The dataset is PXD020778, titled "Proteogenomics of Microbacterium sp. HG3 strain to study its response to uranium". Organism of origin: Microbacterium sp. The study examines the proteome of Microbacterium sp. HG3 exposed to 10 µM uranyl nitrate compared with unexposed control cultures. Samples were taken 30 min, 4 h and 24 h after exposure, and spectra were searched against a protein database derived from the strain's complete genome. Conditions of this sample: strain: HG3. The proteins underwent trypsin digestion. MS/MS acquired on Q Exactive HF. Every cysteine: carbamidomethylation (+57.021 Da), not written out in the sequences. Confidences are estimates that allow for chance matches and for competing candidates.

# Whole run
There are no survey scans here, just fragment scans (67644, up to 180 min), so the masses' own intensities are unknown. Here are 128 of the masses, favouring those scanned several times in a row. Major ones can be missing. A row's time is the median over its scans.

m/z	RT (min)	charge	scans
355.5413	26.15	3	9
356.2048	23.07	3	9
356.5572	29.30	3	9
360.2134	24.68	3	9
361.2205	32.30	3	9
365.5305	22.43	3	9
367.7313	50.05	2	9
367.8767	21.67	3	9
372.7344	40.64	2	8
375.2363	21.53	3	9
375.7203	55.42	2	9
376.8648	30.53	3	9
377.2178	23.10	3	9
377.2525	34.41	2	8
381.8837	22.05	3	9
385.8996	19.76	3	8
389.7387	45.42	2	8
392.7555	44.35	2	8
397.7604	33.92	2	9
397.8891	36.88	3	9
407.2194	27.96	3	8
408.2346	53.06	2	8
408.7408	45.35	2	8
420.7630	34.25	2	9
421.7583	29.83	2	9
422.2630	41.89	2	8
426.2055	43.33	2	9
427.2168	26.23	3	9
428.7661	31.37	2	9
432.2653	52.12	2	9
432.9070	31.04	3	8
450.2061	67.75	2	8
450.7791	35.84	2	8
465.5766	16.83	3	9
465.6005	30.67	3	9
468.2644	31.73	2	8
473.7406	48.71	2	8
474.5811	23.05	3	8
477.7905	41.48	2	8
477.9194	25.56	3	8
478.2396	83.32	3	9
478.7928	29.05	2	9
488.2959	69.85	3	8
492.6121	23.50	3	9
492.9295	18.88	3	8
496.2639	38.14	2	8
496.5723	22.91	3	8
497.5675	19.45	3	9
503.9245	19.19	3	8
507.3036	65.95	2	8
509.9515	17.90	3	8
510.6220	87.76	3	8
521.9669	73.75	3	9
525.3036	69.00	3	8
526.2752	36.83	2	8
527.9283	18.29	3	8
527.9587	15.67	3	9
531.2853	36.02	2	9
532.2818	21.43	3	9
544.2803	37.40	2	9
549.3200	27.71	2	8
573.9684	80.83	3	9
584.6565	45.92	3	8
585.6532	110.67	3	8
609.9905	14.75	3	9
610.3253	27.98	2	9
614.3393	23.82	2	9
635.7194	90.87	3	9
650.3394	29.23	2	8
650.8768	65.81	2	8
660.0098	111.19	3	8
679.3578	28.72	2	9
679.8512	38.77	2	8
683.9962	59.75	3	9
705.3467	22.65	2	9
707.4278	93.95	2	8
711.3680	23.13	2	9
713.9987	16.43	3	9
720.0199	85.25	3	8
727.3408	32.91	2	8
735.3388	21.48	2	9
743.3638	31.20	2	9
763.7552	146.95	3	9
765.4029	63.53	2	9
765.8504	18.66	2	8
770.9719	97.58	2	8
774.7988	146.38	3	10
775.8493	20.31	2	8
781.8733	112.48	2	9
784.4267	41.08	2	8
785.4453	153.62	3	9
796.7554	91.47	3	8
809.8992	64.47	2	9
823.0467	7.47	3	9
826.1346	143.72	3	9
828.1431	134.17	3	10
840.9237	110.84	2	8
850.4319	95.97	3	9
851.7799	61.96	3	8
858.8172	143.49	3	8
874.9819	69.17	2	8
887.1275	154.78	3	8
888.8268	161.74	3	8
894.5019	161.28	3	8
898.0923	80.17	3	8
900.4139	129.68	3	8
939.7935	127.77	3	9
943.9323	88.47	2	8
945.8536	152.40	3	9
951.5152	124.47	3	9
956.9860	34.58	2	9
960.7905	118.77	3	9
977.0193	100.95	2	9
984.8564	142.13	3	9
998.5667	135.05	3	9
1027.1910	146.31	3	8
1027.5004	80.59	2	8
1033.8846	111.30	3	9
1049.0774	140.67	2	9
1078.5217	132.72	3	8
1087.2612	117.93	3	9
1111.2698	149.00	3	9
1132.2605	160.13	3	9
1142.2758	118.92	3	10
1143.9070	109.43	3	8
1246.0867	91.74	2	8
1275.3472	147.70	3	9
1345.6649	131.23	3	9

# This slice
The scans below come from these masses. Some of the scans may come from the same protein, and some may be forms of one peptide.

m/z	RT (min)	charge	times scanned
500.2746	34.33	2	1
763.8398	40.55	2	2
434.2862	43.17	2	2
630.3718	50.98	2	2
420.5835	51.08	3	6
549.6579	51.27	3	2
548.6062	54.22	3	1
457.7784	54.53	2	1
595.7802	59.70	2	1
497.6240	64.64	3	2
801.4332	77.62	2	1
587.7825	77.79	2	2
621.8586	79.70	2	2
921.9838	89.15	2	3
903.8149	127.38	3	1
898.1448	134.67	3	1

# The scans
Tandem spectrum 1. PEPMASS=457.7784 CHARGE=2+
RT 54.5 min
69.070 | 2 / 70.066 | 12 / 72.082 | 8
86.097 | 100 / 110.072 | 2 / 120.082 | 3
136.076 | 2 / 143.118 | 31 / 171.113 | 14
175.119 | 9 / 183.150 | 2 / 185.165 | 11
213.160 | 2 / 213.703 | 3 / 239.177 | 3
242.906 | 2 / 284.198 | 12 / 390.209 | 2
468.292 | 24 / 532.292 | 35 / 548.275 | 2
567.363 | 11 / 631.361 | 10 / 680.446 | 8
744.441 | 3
Best hit: GLIVPM(ox)IR [99%]
Explained peaks:
70.066 → imm P
72.082 → imm V
86.097 → imm L/I
143.118 → a(2)
171.113 → b(2)
175.119 → y(1)
185.165 → internal IV-CO
213.160 → internal IV
284.198 → b(3)
468.292 → y(4)-CH4SO
532.292 → y(4)
567.363 → y(5)-CH4SO
631.361 → y(5)
680.446 → y(6)-CH4SO
744.441 → y(6)

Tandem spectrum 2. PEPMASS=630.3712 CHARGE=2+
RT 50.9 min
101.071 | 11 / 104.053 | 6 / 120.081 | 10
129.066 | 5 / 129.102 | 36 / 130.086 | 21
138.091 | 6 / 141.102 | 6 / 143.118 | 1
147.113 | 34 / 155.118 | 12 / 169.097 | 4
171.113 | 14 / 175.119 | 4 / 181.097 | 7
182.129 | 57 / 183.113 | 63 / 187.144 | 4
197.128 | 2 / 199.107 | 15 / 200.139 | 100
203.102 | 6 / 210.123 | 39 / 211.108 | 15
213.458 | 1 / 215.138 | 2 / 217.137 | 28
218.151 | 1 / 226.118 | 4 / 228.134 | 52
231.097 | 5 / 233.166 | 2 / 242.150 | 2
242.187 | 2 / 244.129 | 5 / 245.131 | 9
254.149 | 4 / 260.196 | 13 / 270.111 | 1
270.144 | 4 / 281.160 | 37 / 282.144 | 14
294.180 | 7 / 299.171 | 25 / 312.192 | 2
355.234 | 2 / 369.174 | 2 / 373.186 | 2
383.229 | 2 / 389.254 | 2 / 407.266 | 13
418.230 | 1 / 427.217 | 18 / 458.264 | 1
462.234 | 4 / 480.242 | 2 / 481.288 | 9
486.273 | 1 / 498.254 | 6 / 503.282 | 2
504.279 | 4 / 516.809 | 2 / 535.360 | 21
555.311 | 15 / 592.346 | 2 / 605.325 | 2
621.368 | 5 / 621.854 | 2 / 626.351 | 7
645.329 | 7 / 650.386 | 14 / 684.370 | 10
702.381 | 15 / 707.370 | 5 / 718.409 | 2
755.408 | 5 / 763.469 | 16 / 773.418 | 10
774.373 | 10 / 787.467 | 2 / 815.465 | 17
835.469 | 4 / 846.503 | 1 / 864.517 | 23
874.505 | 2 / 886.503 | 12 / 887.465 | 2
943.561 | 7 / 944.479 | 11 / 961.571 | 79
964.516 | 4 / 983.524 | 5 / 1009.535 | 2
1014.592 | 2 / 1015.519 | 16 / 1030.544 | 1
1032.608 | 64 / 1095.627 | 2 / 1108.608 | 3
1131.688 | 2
Best hit: QVAPTLDKFLK [99%]
Explained peaks:
101.071 → a(1)
120.081 → imm F
129.102 → y(1)-H2O
130.086 → y(1)-NH3
141.102 → internal AP-CO
143.118 → internal VA-CO
147.113 → y(1)
169.097 → internal AP
171.113 → internal VA
181.097 → internal PT-H2O
187.144 → internal TL-CO
197.128 → internal TL-H2O
199.107 → internal PT
200.139 → a(2)
210.123 → b(2)-H2O
211.108 → b(2)-NH3
215.138 → internal TL
228.134 → b(2)
242.187 → y(2)-H2O
244.129 → internal DK
260.196 → y(2)
270.144 → internal APT
281.160 → b(3)-H2O
282.144 → b(3)-NH3
294.180 → internal PTL-H2O
299.171 → b(3)
312.192 → internal PTL
383.229 → internal APTL
389.254 → y(3)-H2O
407.266 → y(3)
427.217 → internal PTLD
458.264 → internal TLDK
480.242 → b(5)-NH3
481.288 → y(8) 2+
504.279 → internal LDKF
516.809 → y(9) 2+
535.360 → y(4)
555.311 → internal PTLDK
592.346 → b(6)-H2O
621.368 → p-H2O 2+
621.854 → p-NH3 2+
650.386 → y(5)
702.381 → internal PTLDKF
707.370 → b(7)-H2O
763.469 → y(6)
835.469 → b(8)-H2O
846.503 → y(7)-H2O
864.517 → y(7)
943.561 → y(8)-H2O
961.571 → y(8)
983.524 → b(9)-NH3
1014.592 → y(9)-H2O
1032.608 → y(9)
1095.627 → b(10)-H2O
Probable co-eluting peptide: MLAGLEEVNAGR [z=2] - y(1) 175.119, b(2) 245.131, b(5) 486.273, y(6) 645.329, y(7) 774.373, y(9) 944.479, y(10) 1015.519

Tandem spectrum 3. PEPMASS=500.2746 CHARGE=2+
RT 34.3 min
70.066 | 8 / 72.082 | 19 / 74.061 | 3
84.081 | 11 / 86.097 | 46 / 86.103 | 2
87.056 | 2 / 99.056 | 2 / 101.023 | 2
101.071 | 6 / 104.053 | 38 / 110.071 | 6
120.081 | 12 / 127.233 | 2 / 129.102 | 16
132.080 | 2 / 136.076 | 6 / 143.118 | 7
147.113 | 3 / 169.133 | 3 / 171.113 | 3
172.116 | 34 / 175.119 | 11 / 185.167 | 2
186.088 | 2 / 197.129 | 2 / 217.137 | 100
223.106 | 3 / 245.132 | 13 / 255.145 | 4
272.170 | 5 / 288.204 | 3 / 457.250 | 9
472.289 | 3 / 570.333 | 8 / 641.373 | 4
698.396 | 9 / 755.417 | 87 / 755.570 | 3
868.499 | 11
Best hit: MLGGALNAPR [99%]
Explained peaks:
70.066 → imm P
86.097 → imm L/I
87.056 → imm N
104.053 → imm M
143.118 → internal LG-CO
171.113 → internal LG
175.119 → y(1)
186.088 → internal NA
217.137 → a(2)
245.132 → b(2)
255.145 → y(2)-NH3
272.170 → y(2)
457.250 → y(4)
570.333 → y(5)
641.373 → y(6)
698.396 → y(7)
755.417 → y(8)
868.499 → y(9)

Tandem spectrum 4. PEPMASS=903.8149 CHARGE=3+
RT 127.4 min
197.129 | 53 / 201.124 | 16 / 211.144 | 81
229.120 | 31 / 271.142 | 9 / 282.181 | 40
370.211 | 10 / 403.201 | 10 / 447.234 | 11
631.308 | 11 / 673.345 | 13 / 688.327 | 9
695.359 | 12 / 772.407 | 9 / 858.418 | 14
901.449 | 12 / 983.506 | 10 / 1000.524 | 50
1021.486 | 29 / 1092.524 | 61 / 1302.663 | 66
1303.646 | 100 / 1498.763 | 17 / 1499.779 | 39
Best hit: VEVGM(ox)VGVNVPIPVPIAYYTFGGWK selected as M+1 [99%]
Explained peaks:
197.129 → internal VP
201.124 → a(2)
211.144 → internal PI
229.120 → b(2)
271.142 → internal GVN
282.181 → internal PIA
370.211 → internal VGVN
403.201 → internal VGM(ox)V
447.234 → y(4)
631.308 → b(6)
688.327 → b(7)
695.359 → y(6)
858.418 → y(7)
901.449 → b(9)
983.506 → b(10)-NH3
1000.524 → b(10)
1021.486 → y(8)
1092.524 → y(9)
1302.663 → y(11)
1498.763 → y(13)
1499.779 → y(13) isotope

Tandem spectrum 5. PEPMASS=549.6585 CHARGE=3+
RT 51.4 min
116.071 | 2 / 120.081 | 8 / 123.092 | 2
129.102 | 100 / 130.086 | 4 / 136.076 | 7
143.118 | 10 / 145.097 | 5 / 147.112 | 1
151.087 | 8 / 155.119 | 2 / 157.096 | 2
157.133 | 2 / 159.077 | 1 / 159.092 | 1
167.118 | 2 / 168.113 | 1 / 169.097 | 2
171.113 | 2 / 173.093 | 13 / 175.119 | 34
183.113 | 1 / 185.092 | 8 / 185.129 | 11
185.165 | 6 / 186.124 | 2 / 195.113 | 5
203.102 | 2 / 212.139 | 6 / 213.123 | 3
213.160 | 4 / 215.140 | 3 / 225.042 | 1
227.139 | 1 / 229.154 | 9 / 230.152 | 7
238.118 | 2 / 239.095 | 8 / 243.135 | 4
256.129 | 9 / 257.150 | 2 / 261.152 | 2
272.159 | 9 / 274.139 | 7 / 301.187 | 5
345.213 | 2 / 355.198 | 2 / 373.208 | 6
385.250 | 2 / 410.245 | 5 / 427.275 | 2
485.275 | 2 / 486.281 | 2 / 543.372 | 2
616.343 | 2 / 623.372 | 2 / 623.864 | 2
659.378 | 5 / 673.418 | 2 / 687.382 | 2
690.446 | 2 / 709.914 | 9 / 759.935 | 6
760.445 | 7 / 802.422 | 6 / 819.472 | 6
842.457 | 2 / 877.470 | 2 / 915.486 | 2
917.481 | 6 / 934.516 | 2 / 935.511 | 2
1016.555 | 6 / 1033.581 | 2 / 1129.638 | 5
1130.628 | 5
Best hit: KTTAVIVDEFVLRR [99%]
Explained peaks:
120.081 → imm F
157.096 → b(3)-H2O 2+
175.119 → y(1)
212.139 → b(2)-H2O
213.123 → b(2)-NH3
230.152 → b(2)
256.129 → internal TTA-H2O
272.159 → internal TAV
274.139 → internal TTA
373.208 → internal TTAV
410.245 → y(6) 2+
427.275 → y(3)-NH3
543.372 → y(4)
623.372 → y(10) 2+
673.418 → y(5)-NH3
690.446 → y(5)
759.935 → y(13) 2+
819.472 → y(6)
917.481 → y(7)-NH3
934.516 → y(7)
1016.555 → y(8)-NH3
1033.581 → y(8)
1129.638 → y(9)-NH3

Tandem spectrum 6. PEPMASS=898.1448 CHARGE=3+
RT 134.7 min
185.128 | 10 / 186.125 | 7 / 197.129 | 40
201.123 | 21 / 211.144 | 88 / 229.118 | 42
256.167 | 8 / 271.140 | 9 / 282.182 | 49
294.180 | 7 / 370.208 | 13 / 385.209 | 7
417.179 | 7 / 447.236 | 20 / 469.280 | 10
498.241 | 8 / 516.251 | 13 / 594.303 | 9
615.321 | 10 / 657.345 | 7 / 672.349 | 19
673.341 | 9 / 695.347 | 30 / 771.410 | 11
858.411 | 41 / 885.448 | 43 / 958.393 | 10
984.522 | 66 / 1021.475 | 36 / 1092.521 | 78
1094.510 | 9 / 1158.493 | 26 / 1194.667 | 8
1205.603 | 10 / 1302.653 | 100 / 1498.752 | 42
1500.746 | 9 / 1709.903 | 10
Best hit: VEVGMVGVNVPIPVPIAYYTFGGWK [99%]
Explained peaks:
185.128 → internal IA
197.129 → internal VP
201.123 → a(2)
211.144 → internal PI
229.118 → b(2)
256.167 → internal VGV
271.140 → internal GVN
282.182 → internal PIA
294.180 → internal PVP
370.208 → internal VGVN
385.209 → b(4)
417.179 → internal EVGM
447.236 → y(4)
498.241 → b(5)-H2O
516.251 → b(5)
594.303 → y(5)
615.321 → b(6)
672.349 → b(7)
695.347 → y(6)
771.410 → b(8)
858.411 → y(7)
885.448 → b(9)
984.522 → b(10)
1021.475 → y(8)
1092.521 → y(9)
1194.667 → b(12)
1205.603 → y(10)
1302.653 → y(11)
1498.752 → y(13)

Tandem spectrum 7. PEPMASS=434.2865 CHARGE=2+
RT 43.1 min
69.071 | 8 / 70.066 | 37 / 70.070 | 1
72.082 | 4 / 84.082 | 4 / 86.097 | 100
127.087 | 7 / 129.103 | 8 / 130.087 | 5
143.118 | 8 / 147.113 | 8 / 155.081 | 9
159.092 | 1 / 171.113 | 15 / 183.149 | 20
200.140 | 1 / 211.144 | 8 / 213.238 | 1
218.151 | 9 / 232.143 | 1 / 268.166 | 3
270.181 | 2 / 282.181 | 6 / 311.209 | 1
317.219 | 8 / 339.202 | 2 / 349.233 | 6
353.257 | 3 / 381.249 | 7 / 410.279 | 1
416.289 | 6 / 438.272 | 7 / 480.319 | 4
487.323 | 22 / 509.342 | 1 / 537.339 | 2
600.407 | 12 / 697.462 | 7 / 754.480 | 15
Best hit: IGPLAVVAK [99%]
Explained peaks:
70.066 → imm P
72.082 → imm V
84.082 → imm K-NH3
86.097 → imm L/I
127.087 → internal GP-CO
129.103 → y(1)-H2O
130.087 → y(1)-NH3
143.118 → a(2)
147.113 → y(1)
155.081 → internal GP
171.113 → b(2)
183.149 → internal PL-CO
200.140 → y(2)-H2O
211.144 → internal PL
218.151 → y(2)
268.166 → b(3)
270.181 → internal AVV
282.181 → internal PLA
317.219 → y(3)
339.202 → internal GPLA
349.233 → y(7) 2+
353.257 → a(4)
381.249 → b(4)
416.289 → y(4)
480.319 → internal PLAVV
487.323 → y(5)
600.407 → y(6)
697.462 → y(7)
754.480 → y(8)

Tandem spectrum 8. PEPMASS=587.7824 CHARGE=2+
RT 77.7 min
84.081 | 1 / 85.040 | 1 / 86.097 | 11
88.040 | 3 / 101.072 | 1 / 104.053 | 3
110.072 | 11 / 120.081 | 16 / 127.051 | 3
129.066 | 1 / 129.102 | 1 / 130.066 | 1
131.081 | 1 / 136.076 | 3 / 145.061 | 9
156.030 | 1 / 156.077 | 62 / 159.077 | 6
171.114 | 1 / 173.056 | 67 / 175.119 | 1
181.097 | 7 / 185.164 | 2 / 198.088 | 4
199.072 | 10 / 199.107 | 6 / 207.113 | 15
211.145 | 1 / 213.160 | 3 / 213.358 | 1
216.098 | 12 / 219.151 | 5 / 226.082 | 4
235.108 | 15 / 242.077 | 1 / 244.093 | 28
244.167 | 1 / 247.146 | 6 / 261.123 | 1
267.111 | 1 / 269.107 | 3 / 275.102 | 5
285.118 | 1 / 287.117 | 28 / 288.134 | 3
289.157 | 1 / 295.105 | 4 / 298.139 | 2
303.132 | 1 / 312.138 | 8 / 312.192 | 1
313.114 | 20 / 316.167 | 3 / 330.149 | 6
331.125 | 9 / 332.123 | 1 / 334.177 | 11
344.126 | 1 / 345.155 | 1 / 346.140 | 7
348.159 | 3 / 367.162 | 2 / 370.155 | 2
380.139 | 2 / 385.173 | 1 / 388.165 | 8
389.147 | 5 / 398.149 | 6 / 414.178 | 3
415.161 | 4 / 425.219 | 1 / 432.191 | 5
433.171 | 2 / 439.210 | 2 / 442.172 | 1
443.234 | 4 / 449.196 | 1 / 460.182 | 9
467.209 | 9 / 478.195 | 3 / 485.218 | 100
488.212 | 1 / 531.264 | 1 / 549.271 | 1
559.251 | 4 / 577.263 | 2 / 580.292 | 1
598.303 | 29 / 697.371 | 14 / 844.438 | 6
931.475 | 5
Best hit: DGASFVIPTMH [99%]
Explained peaks:
86.097 → imm L/I
88.040 → a(1)
101.072 → internal GA-CO
104.053 → imm M
110.072 → imm H
120.081 → imm F
129.066 → internal GA
131.081 → internal AS-CO
145.061 → a(2)
156.077 → y(1)
159.077 → internal AS
171.114 → internal PT-CO
173.056 → b(2)
181.097 → internal PT-H2O
185.164 → internal VI-CO
199.107 → internal PT
207.113 → internal SF-CO
211.145 → internal IP
213.160 → internal VI
216.098 → a(3)
219.151 → internal FV-CO
226.082 → b(3)-H2O
235.108 → internal SF
244.093 → b(3)
247.146 → internal FV
269.107 → y(2)-H2O
287.117 → y(2)
303.132 → a(4)
312.138 → internal PTM-H2O
312.192 → internal IPT
313.114 → b(4)-H2O
316.167 → internal SFV-H2O
330.149 → internal PTM
331.125 → b(4)
334.177 → internal SFV
370.155 → y(3)-H2O
388.165 → y(3)
443.234 → internal IPTM
460.182 → b(5)-H2O
467.209 → y(4)-H2O
478.195 → b(5)
485.218 → y(4)
549.271 → a(6)
559.251 → b(6)-H2O
577.263 → b(6)
580.292 → y(5)-H2O
598.303 → y(5)
697.371 → y(6)
844.438 → y(7)
931.475 → y(8)

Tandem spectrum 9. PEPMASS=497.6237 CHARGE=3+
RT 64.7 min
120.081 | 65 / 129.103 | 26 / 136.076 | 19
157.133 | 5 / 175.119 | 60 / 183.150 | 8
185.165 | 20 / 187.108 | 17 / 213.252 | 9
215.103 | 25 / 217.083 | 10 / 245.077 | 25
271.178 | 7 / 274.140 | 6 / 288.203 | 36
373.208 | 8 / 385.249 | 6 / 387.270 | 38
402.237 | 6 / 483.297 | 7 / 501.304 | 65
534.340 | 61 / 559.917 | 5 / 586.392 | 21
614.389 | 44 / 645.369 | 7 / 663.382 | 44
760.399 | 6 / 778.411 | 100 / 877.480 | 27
Compared with scan 5, this peptide measures about 156.10 Da lighter. Recurring here: that scan's y(1). Shifted by that mass: scan 5's y(4) to 387.270 (y(3) here), y(5) to 534.340 (y(4) here), y(6) to 663.382 (y(5) here), y(7) to 778.411 (y(6) here), y(8) to 877.480 (y(7) here).
Best hit: KTTAVIVDEFVLR [99%]
Explained peaks:
120.081 → imm F
175.119 → y(1)
187.108 → internal VD-CO
215.103 → internal VD
217.083 → internal DE-CO
245.077 → internal DE
271.178 → y(2)-NH3
274.140 → internal TTA
288.203 → y(2)
373.208 → internal TTAV
387.270 → y(3)
402.237 → b(4)
483.297 → b(5)-H2O
501.304 → b(5)
534.340 → y(4)
586.392 → a(6)
614.389 → b(6)
645.369 → y(5)-H2O
663.382 → y(5)
760.399 → y(6)-H2O
778.411 → y(6)
877.480 → y(7)

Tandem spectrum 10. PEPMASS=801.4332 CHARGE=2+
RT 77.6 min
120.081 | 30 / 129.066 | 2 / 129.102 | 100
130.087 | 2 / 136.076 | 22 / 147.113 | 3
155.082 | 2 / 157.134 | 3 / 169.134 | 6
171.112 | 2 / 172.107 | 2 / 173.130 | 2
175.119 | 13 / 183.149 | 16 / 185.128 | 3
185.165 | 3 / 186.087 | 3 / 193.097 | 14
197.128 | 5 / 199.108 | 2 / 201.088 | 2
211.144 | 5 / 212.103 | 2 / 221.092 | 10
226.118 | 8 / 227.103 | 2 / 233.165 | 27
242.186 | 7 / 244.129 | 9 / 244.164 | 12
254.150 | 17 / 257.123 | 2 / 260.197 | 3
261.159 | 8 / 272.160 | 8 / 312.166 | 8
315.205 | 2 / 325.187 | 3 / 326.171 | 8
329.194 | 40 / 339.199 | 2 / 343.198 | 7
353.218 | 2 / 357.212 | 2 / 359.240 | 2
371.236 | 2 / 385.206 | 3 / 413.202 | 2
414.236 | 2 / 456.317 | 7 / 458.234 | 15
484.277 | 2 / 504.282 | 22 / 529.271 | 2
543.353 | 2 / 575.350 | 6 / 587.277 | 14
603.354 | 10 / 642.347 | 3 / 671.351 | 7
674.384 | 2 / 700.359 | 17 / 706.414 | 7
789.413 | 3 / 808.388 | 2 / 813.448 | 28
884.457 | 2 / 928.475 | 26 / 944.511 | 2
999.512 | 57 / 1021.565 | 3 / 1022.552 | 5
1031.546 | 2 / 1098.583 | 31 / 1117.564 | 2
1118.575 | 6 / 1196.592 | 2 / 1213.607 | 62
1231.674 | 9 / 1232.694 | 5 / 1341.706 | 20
Best hit: FLKDVADLLEEPGR [85%]; alternatively FLKDVADILEEPGR [10%]
Explained peaks, assuming the first:
120.081 → imm F
155.082 → internal PG
171.112 → internal VA
175.119 → y(1)
199.108 → internal EP-CO
227.103 → internal EP
233.165 → a(2)
242.186 → internal LK
244.129 → internal KD
261.159 → b(2)
312.166 → y(3)-NH3
329.194 → y(3)
343.198 → internal KDV
357.212 → internal LKD
414.236 → internal KDVA
458.234 → y(4)
504.282 → b(4)
587.277 → y(5)
603.354 → b(5)
671.351 → y(12) 2+
674.384 → b(6)
700.359 → y(6)
789.413 → b(7)
813.448 → y(7)
928.475 → y(8)
999.512 → y(9)
1098.583 → y(10)
1196.592 → y(11)-NH3
1213.607 → y(11)
1341.706 → y(12)

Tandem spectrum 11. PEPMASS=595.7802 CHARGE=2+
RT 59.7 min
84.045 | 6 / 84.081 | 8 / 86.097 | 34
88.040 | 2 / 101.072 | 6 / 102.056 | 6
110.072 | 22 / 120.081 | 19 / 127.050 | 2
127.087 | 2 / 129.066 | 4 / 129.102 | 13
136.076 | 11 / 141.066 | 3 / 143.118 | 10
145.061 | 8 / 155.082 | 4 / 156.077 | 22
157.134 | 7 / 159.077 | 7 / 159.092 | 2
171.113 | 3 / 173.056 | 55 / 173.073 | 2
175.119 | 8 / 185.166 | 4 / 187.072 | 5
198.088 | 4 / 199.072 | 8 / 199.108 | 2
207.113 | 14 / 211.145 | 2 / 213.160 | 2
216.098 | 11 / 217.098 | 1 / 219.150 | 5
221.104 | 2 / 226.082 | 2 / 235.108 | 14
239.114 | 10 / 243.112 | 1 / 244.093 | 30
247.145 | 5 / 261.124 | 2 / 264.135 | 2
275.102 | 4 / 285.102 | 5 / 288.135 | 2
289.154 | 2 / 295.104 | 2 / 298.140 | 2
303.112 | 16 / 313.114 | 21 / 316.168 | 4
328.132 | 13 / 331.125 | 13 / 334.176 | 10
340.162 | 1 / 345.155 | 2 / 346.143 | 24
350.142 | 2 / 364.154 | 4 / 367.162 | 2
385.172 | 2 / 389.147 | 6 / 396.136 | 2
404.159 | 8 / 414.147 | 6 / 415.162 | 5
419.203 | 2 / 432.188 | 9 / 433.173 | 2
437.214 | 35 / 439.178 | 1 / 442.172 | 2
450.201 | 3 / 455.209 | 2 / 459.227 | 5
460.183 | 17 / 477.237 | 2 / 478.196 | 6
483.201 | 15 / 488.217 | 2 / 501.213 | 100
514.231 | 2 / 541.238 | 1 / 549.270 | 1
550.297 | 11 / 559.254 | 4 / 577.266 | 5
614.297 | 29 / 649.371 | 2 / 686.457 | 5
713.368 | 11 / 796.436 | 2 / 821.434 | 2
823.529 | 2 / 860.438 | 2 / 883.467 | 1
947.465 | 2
Relative to scan 8, the neutral mass is about 16.00 Da heavier. Recurring here: that scan's b(2), b(3), b(4), b(5), b(6) and y(1). Shifted by that mass: that scan's y(2) to 303.112, y(3) to 404.159, y(4) to 501.213, y(5) to 614.297, y(6) to 713.368.
Best hit: DGASFVIPTM(ox)H [99%]
Explained peaks:
86.097 → imm L/I
88.040 → a(1)
101.072 → internal GA-CO
110.072 → imm H
120.081 → imm F
129.066 → internal GA
141.066 → internal AS-H2O
145.061 → a(2)
156.077 → y(1)
159.077 → internal AS
171.113 → internal PT-CO
173.056 → b(2)
185.166 → internal VI-CO
199.108 → internal PT
207.113 → internal SF-CO
211.145 → internal IP
213.160 → internal VI
216.098 → a(3)
217.098 → internal SF-H2O
219.150 → internal FV-CO
226.082 → b(3)-H2O
235.108 → internal SF
239.114 → y(2)-CH4SO
244.093 → b(3)
247.145 → internal FV
285.102 → y(2)-H2O
303.112 → y(2)
313.114 → b(4)-H2O
316.168 → internal SFV-H2O
328.132 → internal PTM(ox)-H2O
331.125 → b(4)
334.176 → internal SFV
340.162 → y(3)-CH4SO
346.143 → internal PTM(ox)
404.159 → y(3)
437.214 → y(4)-CH4SO
450.201 → a(5)
459.227 → internal IPTM(ox)
460.183 → b(5)-H2O
478.196 → b(5)
483.201 → y(4)-H2O
501.213 → y(4)
549.270 → a(6)
550.297 → y(5)-CH4SO
559.254 → b(6)-H2O
577.266 → b(6)
614.297 → y(5)
649.371 → y(6)-CH4SO
713.368 → y(6)
796.436 → y(7)-CH4SO
860.438 → y(7)
883.467 → y(8)-CH4SO
947.465 → y(8)

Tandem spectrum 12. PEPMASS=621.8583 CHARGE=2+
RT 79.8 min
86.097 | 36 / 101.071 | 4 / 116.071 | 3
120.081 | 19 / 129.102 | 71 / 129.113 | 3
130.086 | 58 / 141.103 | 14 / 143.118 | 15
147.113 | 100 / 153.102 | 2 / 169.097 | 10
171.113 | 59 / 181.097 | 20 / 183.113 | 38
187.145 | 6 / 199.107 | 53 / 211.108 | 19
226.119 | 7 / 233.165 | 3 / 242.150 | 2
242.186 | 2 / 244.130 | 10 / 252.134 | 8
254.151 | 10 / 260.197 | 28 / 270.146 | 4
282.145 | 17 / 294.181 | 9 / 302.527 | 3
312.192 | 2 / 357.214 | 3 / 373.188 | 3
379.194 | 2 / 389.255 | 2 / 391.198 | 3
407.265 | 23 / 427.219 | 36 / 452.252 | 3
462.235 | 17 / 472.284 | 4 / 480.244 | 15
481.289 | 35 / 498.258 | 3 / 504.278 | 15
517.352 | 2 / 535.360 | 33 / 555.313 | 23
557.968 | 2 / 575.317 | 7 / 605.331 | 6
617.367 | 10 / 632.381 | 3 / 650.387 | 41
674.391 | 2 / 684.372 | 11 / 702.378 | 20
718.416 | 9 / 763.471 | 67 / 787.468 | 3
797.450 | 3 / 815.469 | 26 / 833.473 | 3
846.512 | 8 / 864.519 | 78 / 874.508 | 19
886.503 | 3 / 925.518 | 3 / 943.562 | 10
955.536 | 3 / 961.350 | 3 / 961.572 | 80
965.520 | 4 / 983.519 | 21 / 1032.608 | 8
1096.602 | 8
Against scan 2, the neutral mass is about 17.03 Da lighter. The peaks in common include that scan's y(3), y(4), y(5), y(6), y(7), y(8), y(8) 2+ and y(9). Shifted by that mass: scan 2's b(2) to 211.108, b(3) to 282.145.
Best hit: (pyro)-QVAPTLDKFLK [99%]
Explained peaks:
86.097 → imm L/I
101.071 → imm Q
120.081 → imm F
129.102 → y(1)-H2O
130.086 → y(1)-NH3
141.103 → internal AP-CO
143.118 → internal VA-CO
147.113 → y(1)
169.097 → internal AP
171.113 → internal VA
181.097 → internal PT-H2O
183.113 → a(2)
199.107 → internal PT
211.108 → b(2)
242.186 → y(2)-H2O
244.130 → internal DK
252.134 → internal APT-H2O
254.151 → a(3)
260.197 → y(2)
270.146 → internal APT
282.145 → b(3)
294.181 → internal PTL-H2O
312.192 → internal PTL
357.214 → internal LDK
379.194 → b(4)
389.255 → y(3)-H2O
391.198 → internal DKF
407.265 → y(3)
427.219 → internal PTLD
452.252 → a(5)
462.235 → b(5)-H2O
472.284 → y(8)-H2O 2+
480.244 → b(5)
481.289 → y(8) 2+
504.278 → internal LDKF
517.352 → y(4)-H2O
535.360 → y(4)
555.313 → internal PTLDK
575.317 → b(6)-H2O
632.381 → y(5)-H2O
650.387 → y(5)
702.378 → internal PTLDKF
763.471 → y(6)
846.512 → y(7)-H2O
864.519 → y(7)
943.562 → y(8)-H2O
961.572 → y(8)
983.519 → b(9)
1032.608 → y(9)
1096.602 → b(10)

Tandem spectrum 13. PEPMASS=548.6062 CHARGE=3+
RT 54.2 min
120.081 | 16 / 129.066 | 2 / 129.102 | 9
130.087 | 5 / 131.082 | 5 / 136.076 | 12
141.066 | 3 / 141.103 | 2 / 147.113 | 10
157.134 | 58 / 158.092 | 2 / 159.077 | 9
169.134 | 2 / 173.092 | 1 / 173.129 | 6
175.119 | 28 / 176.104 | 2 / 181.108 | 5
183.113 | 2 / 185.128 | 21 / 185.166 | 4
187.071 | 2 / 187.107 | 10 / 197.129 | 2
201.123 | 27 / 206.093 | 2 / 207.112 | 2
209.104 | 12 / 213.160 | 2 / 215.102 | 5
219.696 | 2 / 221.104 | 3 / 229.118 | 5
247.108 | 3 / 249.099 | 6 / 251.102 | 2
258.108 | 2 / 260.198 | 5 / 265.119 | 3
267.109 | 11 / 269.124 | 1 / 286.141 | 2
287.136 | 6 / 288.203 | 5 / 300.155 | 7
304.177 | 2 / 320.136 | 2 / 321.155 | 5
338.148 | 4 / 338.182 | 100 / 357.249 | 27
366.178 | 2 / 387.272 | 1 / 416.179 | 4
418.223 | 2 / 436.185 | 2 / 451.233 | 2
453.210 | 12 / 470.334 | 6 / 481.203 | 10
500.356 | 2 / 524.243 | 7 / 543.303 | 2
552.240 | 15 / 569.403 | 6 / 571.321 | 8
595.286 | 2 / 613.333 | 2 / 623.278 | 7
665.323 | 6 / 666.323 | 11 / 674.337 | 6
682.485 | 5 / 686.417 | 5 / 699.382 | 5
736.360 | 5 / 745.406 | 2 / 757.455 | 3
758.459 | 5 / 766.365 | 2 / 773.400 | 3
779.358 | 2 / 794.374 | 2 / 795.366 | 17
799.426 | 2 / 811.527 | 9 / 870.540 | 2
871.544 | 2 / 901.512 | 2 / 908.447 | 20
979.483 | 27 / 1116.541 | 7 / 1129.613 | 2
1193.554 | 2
Best hit: LADVEHAIENVDYR [99%]
Explained peaks:
136.076 → imm Y
157.134 → a(2)
158.092 → y(1)-NH3
159.077 → internal AD-CO
175.119 → y(1)
181.108 → internal HA-CO
185.128 → b(2)
187.071 → internal AD
187.107 → internal DV-CO
201.123 → internal VE-CO
209.104 → internal HA
215.102 → internal DV
229.118 → internal VE
249.099 → internal EH-H2O
267.109 → internal EH
286.141 → internal ADV
300.155 → b(3)
320.136 → internal EHA-H2O
321.155 → y(2)-NH3
338.148 → internal EHA
338.182 → y(2)
366.178 → internal VEH
436.185 → y(3)-NH3
451.233 → internal EHAI
453.210 → y(3)
481.203 → internal DVEH
665.323 → b(6)
666.323 → y(5)
736.360 → b(7)
795.366 → y(6)
908.447 → y(7)
979.483 → y(8)
1116.541 → y(9)
Probable co-eluting peptide: RFGGQQVLAGEIIVR [z=3] - b(2) 304.177, y(3) 387.272, b(4) 418.223, y(4) 500.356, b(6) 674.337, y(6) 686.417, y(7) 757.455, b(7) 773.400, y(8) 870.540

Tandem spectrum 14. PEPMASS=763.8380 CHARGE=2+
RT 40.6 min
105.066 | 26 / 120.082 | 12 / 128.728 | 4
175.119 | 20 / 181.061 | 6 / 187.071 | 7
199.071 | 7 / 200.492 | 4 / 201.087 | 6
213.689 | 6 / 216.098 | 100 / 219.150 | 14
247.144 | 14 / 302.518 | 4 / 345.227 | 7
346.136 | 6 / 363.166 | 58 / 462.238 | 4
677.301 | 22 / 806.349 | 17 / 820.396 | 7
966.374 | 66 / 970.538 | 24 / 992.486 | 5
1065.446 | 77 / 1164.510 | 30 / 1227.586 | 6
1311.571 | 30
Best hit: SQFVVCEGCDAVR [99%]
Explained peaks:
120.082 → imm F
175.119 → y(1)
187.071 → internal EG
199.071 → b(2)-NH3
216.098 → b(2)
219.150 → internal FV-CO
247.144 → internal FV
345.227 → y(3)
346.136 → b(3)-NH3
363.166 → b(3)
462.238 → b(4)
677.301 → y(6)
806.349 → y(7)
966.374 → y(8)
1065.446 → y(9)
1164.510 → y(10)
1311.571 → y(11)

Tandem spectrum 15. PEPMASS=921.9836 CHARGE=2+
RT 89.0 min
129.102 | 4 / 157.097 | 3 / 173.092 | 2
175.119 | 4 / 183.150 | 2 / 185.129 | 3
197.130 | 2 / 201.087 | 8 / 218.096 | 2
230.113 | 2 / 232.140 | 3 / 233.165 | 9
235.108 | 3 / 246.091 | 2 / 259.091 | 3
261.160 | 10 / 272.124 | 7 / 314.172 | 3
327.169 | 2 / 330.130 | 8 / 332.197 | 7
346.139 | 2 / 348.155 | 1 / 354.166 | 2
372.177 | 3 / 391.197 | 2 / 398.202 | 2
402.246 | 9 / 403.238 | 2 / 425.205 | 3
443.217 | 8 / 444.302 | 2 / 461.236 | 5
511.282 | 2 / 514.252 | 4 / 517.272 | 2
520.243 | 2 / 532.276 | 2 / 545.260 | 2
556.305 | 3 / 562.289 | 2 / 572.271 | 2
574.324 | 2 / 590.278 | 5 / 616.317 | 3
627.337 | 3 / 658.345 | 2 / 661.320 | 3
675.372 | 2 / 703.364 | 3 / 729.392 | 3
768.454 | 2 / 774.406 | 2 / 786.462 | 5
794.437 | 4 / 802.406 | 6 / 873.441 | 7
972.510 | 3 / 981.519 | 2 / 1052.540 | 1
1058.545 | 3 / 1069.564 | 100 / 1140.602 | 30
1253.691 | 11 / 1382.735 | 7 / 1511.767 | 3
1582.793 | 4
Best hit: FLAEELAPVAGEVDAVGR [99%]
Explained peaks:
129.102 → internal VG-CO
157.097 → internal VG
173.092 → internal AE-CO
175.119 → y(1)
185.129 → internal LA
197.130 → internal PV
201.087 → internal AE
232.140 → y(2)
233.165 → a(2)
259.091 → internal EE
261.160 → b(2)
314.172 → internal LAE
330.130 → internal AEE
332.197 → b(3)
354.166 → internal EEL-H2O
372.177 → internal EEL
402.246 → y(4)
461.236 → b(4)
517.272 → y(5)
562.289 → y(12)-NH3 2+
572.271 → b(5)-H2O
590.278 → b(5)
627.337 → y(13) 2+
675.372 → a(6)
703.364 → b(6)
774.406 → b(7)
802.406 → y(8)
873.441 → y(9)
972.510 → y(10)
1052.540 → y(11)-NH3
1069.564 → y(11)
1140.602 → y(12)
1253.691 → y(13)
1382.735 → y(14)
1511.767 → y(15)
1582.793 → y(16)

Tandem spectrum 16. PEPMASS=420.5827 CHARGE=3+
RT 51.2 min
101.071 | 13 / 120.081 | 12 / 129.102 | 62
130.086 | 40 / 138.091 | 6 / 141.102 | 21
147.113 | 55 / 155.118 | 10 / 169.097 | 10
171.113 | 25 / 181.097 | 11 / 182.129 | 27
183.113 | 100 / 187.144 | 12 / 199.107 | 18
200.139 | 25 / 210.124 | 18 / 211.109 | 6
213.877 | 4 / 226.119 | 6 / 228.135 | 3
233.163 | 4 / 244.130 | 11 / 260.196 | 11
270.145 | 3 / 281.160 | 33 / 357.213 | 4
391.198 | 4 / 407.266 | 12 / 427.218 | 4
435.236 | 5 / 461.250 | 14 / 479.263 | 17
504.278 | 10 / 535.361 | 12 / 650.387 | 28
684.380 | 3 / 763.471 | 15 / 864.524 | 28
Same neutral mass as scan 2, at another charge and at about the same time. Recurring here: that scan's b(2), y(1), y(2), y(3), y(4), y(5), y(6) and y(7).
Best hit: QVAPTLDKFLK [99%]
Explained peaks:
101.071 → a(1)
120.081 → imm F
129.102 → y(1)-H2O
130.086 → y(1)-NH3
141.102 → internal AP-CO
147.113 → y(1)
169.097 → internal AP
171.113 → internal VA
181.097 → internal PT-H2O
199.107 → internal PT
200.139 → a(2)
210.124 → b(2)-H2O
211.109 → b(2)-NH3
228.135 → b(2)
244.130 → internal DK
260.196 → y(2)
270.145 → internal APT
281.160 → b(3)-H2O
357.213 → internal LDK
391.198 → internal DKF
407.266 → y(3)
427.218 → internal PTLD
479.263 → b(5)-H2O
535.361 → y(4)
650.387 → y(5)
763.471 → y(6)
864.524 → y(7)

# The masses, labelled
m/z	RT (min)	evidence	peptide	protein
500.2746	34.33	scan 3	MLGGALNAPR	-
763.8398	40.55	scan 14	SQFVVCEGCDAVR	-
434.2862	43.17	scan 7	IGPLAVVAK	Dihydrolipoamide acetyltransferase component of pyruvate dehydrogenase complex (A0AAJ5VEG3)
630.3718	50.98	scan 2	QVAPTLDKFLK	-
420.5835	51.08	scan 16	QVAPTLDKFLK	-
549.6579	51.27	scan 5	KTTAVIVDEFVLRR	Glycosyltransferase (A0AAD3ZZV8)
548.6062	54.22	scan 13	LADVEHAIENVDYR	-
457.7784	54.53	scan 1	GLIVPM(ox)IR	Dihydrolipoamide acetyltransferase component of pyruvate dehydrogenase complex (A0AAJ5VEG3)
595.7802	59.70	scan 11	DGASFVIPTM(ox)H	methylmalonate-semialdehyde dehydrogenase (CoA acylating) (A0AAD3ZZ49)
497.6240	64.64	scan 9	KTTAVIVDEFVLR	Glycosyltransferase (A0AAD3ZZV8)
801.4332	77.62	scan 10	FLKDVADLLEEPGR	Dihydrolipoamide acetyltransferase component of pyruvate dehydrogenase complex (A0AAJ5VEG3)
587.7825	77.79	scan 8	DGASFVIPTMH	methylmalonate-semialdehyde dehydrogenase (CoA acylating) (A0AAD3ZZ49)
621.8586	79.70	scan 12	(pyro)-QVAPTLDKFLK	-
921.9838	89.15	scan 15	FLAEELAPVAGEVDAVGR	-
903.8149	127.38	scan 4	VEVGM(ox)VGVNVPIPVPIAYYTFGGWK selected as M+1	methylmalonate-semialdehyde dehydrogenase (CoA acylating) (A0AAD3ZZ49)
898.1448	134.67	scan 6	VEVGMVGVNVPIPVPIAYYTFGGWK	methylmalonate-semialdehyde dehydrogenase (CoA acylating) (A0AAD3ZZ49)

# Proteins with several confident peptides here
- Scans 1, 7 and 10: 3 peptides of Dihydrolipoamide acetyltransferase component of pyruvate dehydrogenase complex (PWF71_08550, A0AAJ5VEG3, Microbacterium maritypicum). These scans cover residues 278-286, 326-333 and 435-448 of its 453 residues.
- Scans 4, 6, 8 and 11: 2 peptides of methylmalonate-semialdehyde dehydrogenase (CoA acylating) (F6W70_01650, A0AAD3ZZ49, Microbacterium maritypicum). These scans cover residues 431-455 and 490-500 of its 500 residues.
- Scans 5 and 9: 2 peptides of Glycosyltransferase (F6W70_05860, A0AAD3ZZV8, Microbacterium maritypicum). These scans cover residues 208-221 of its 322 residues.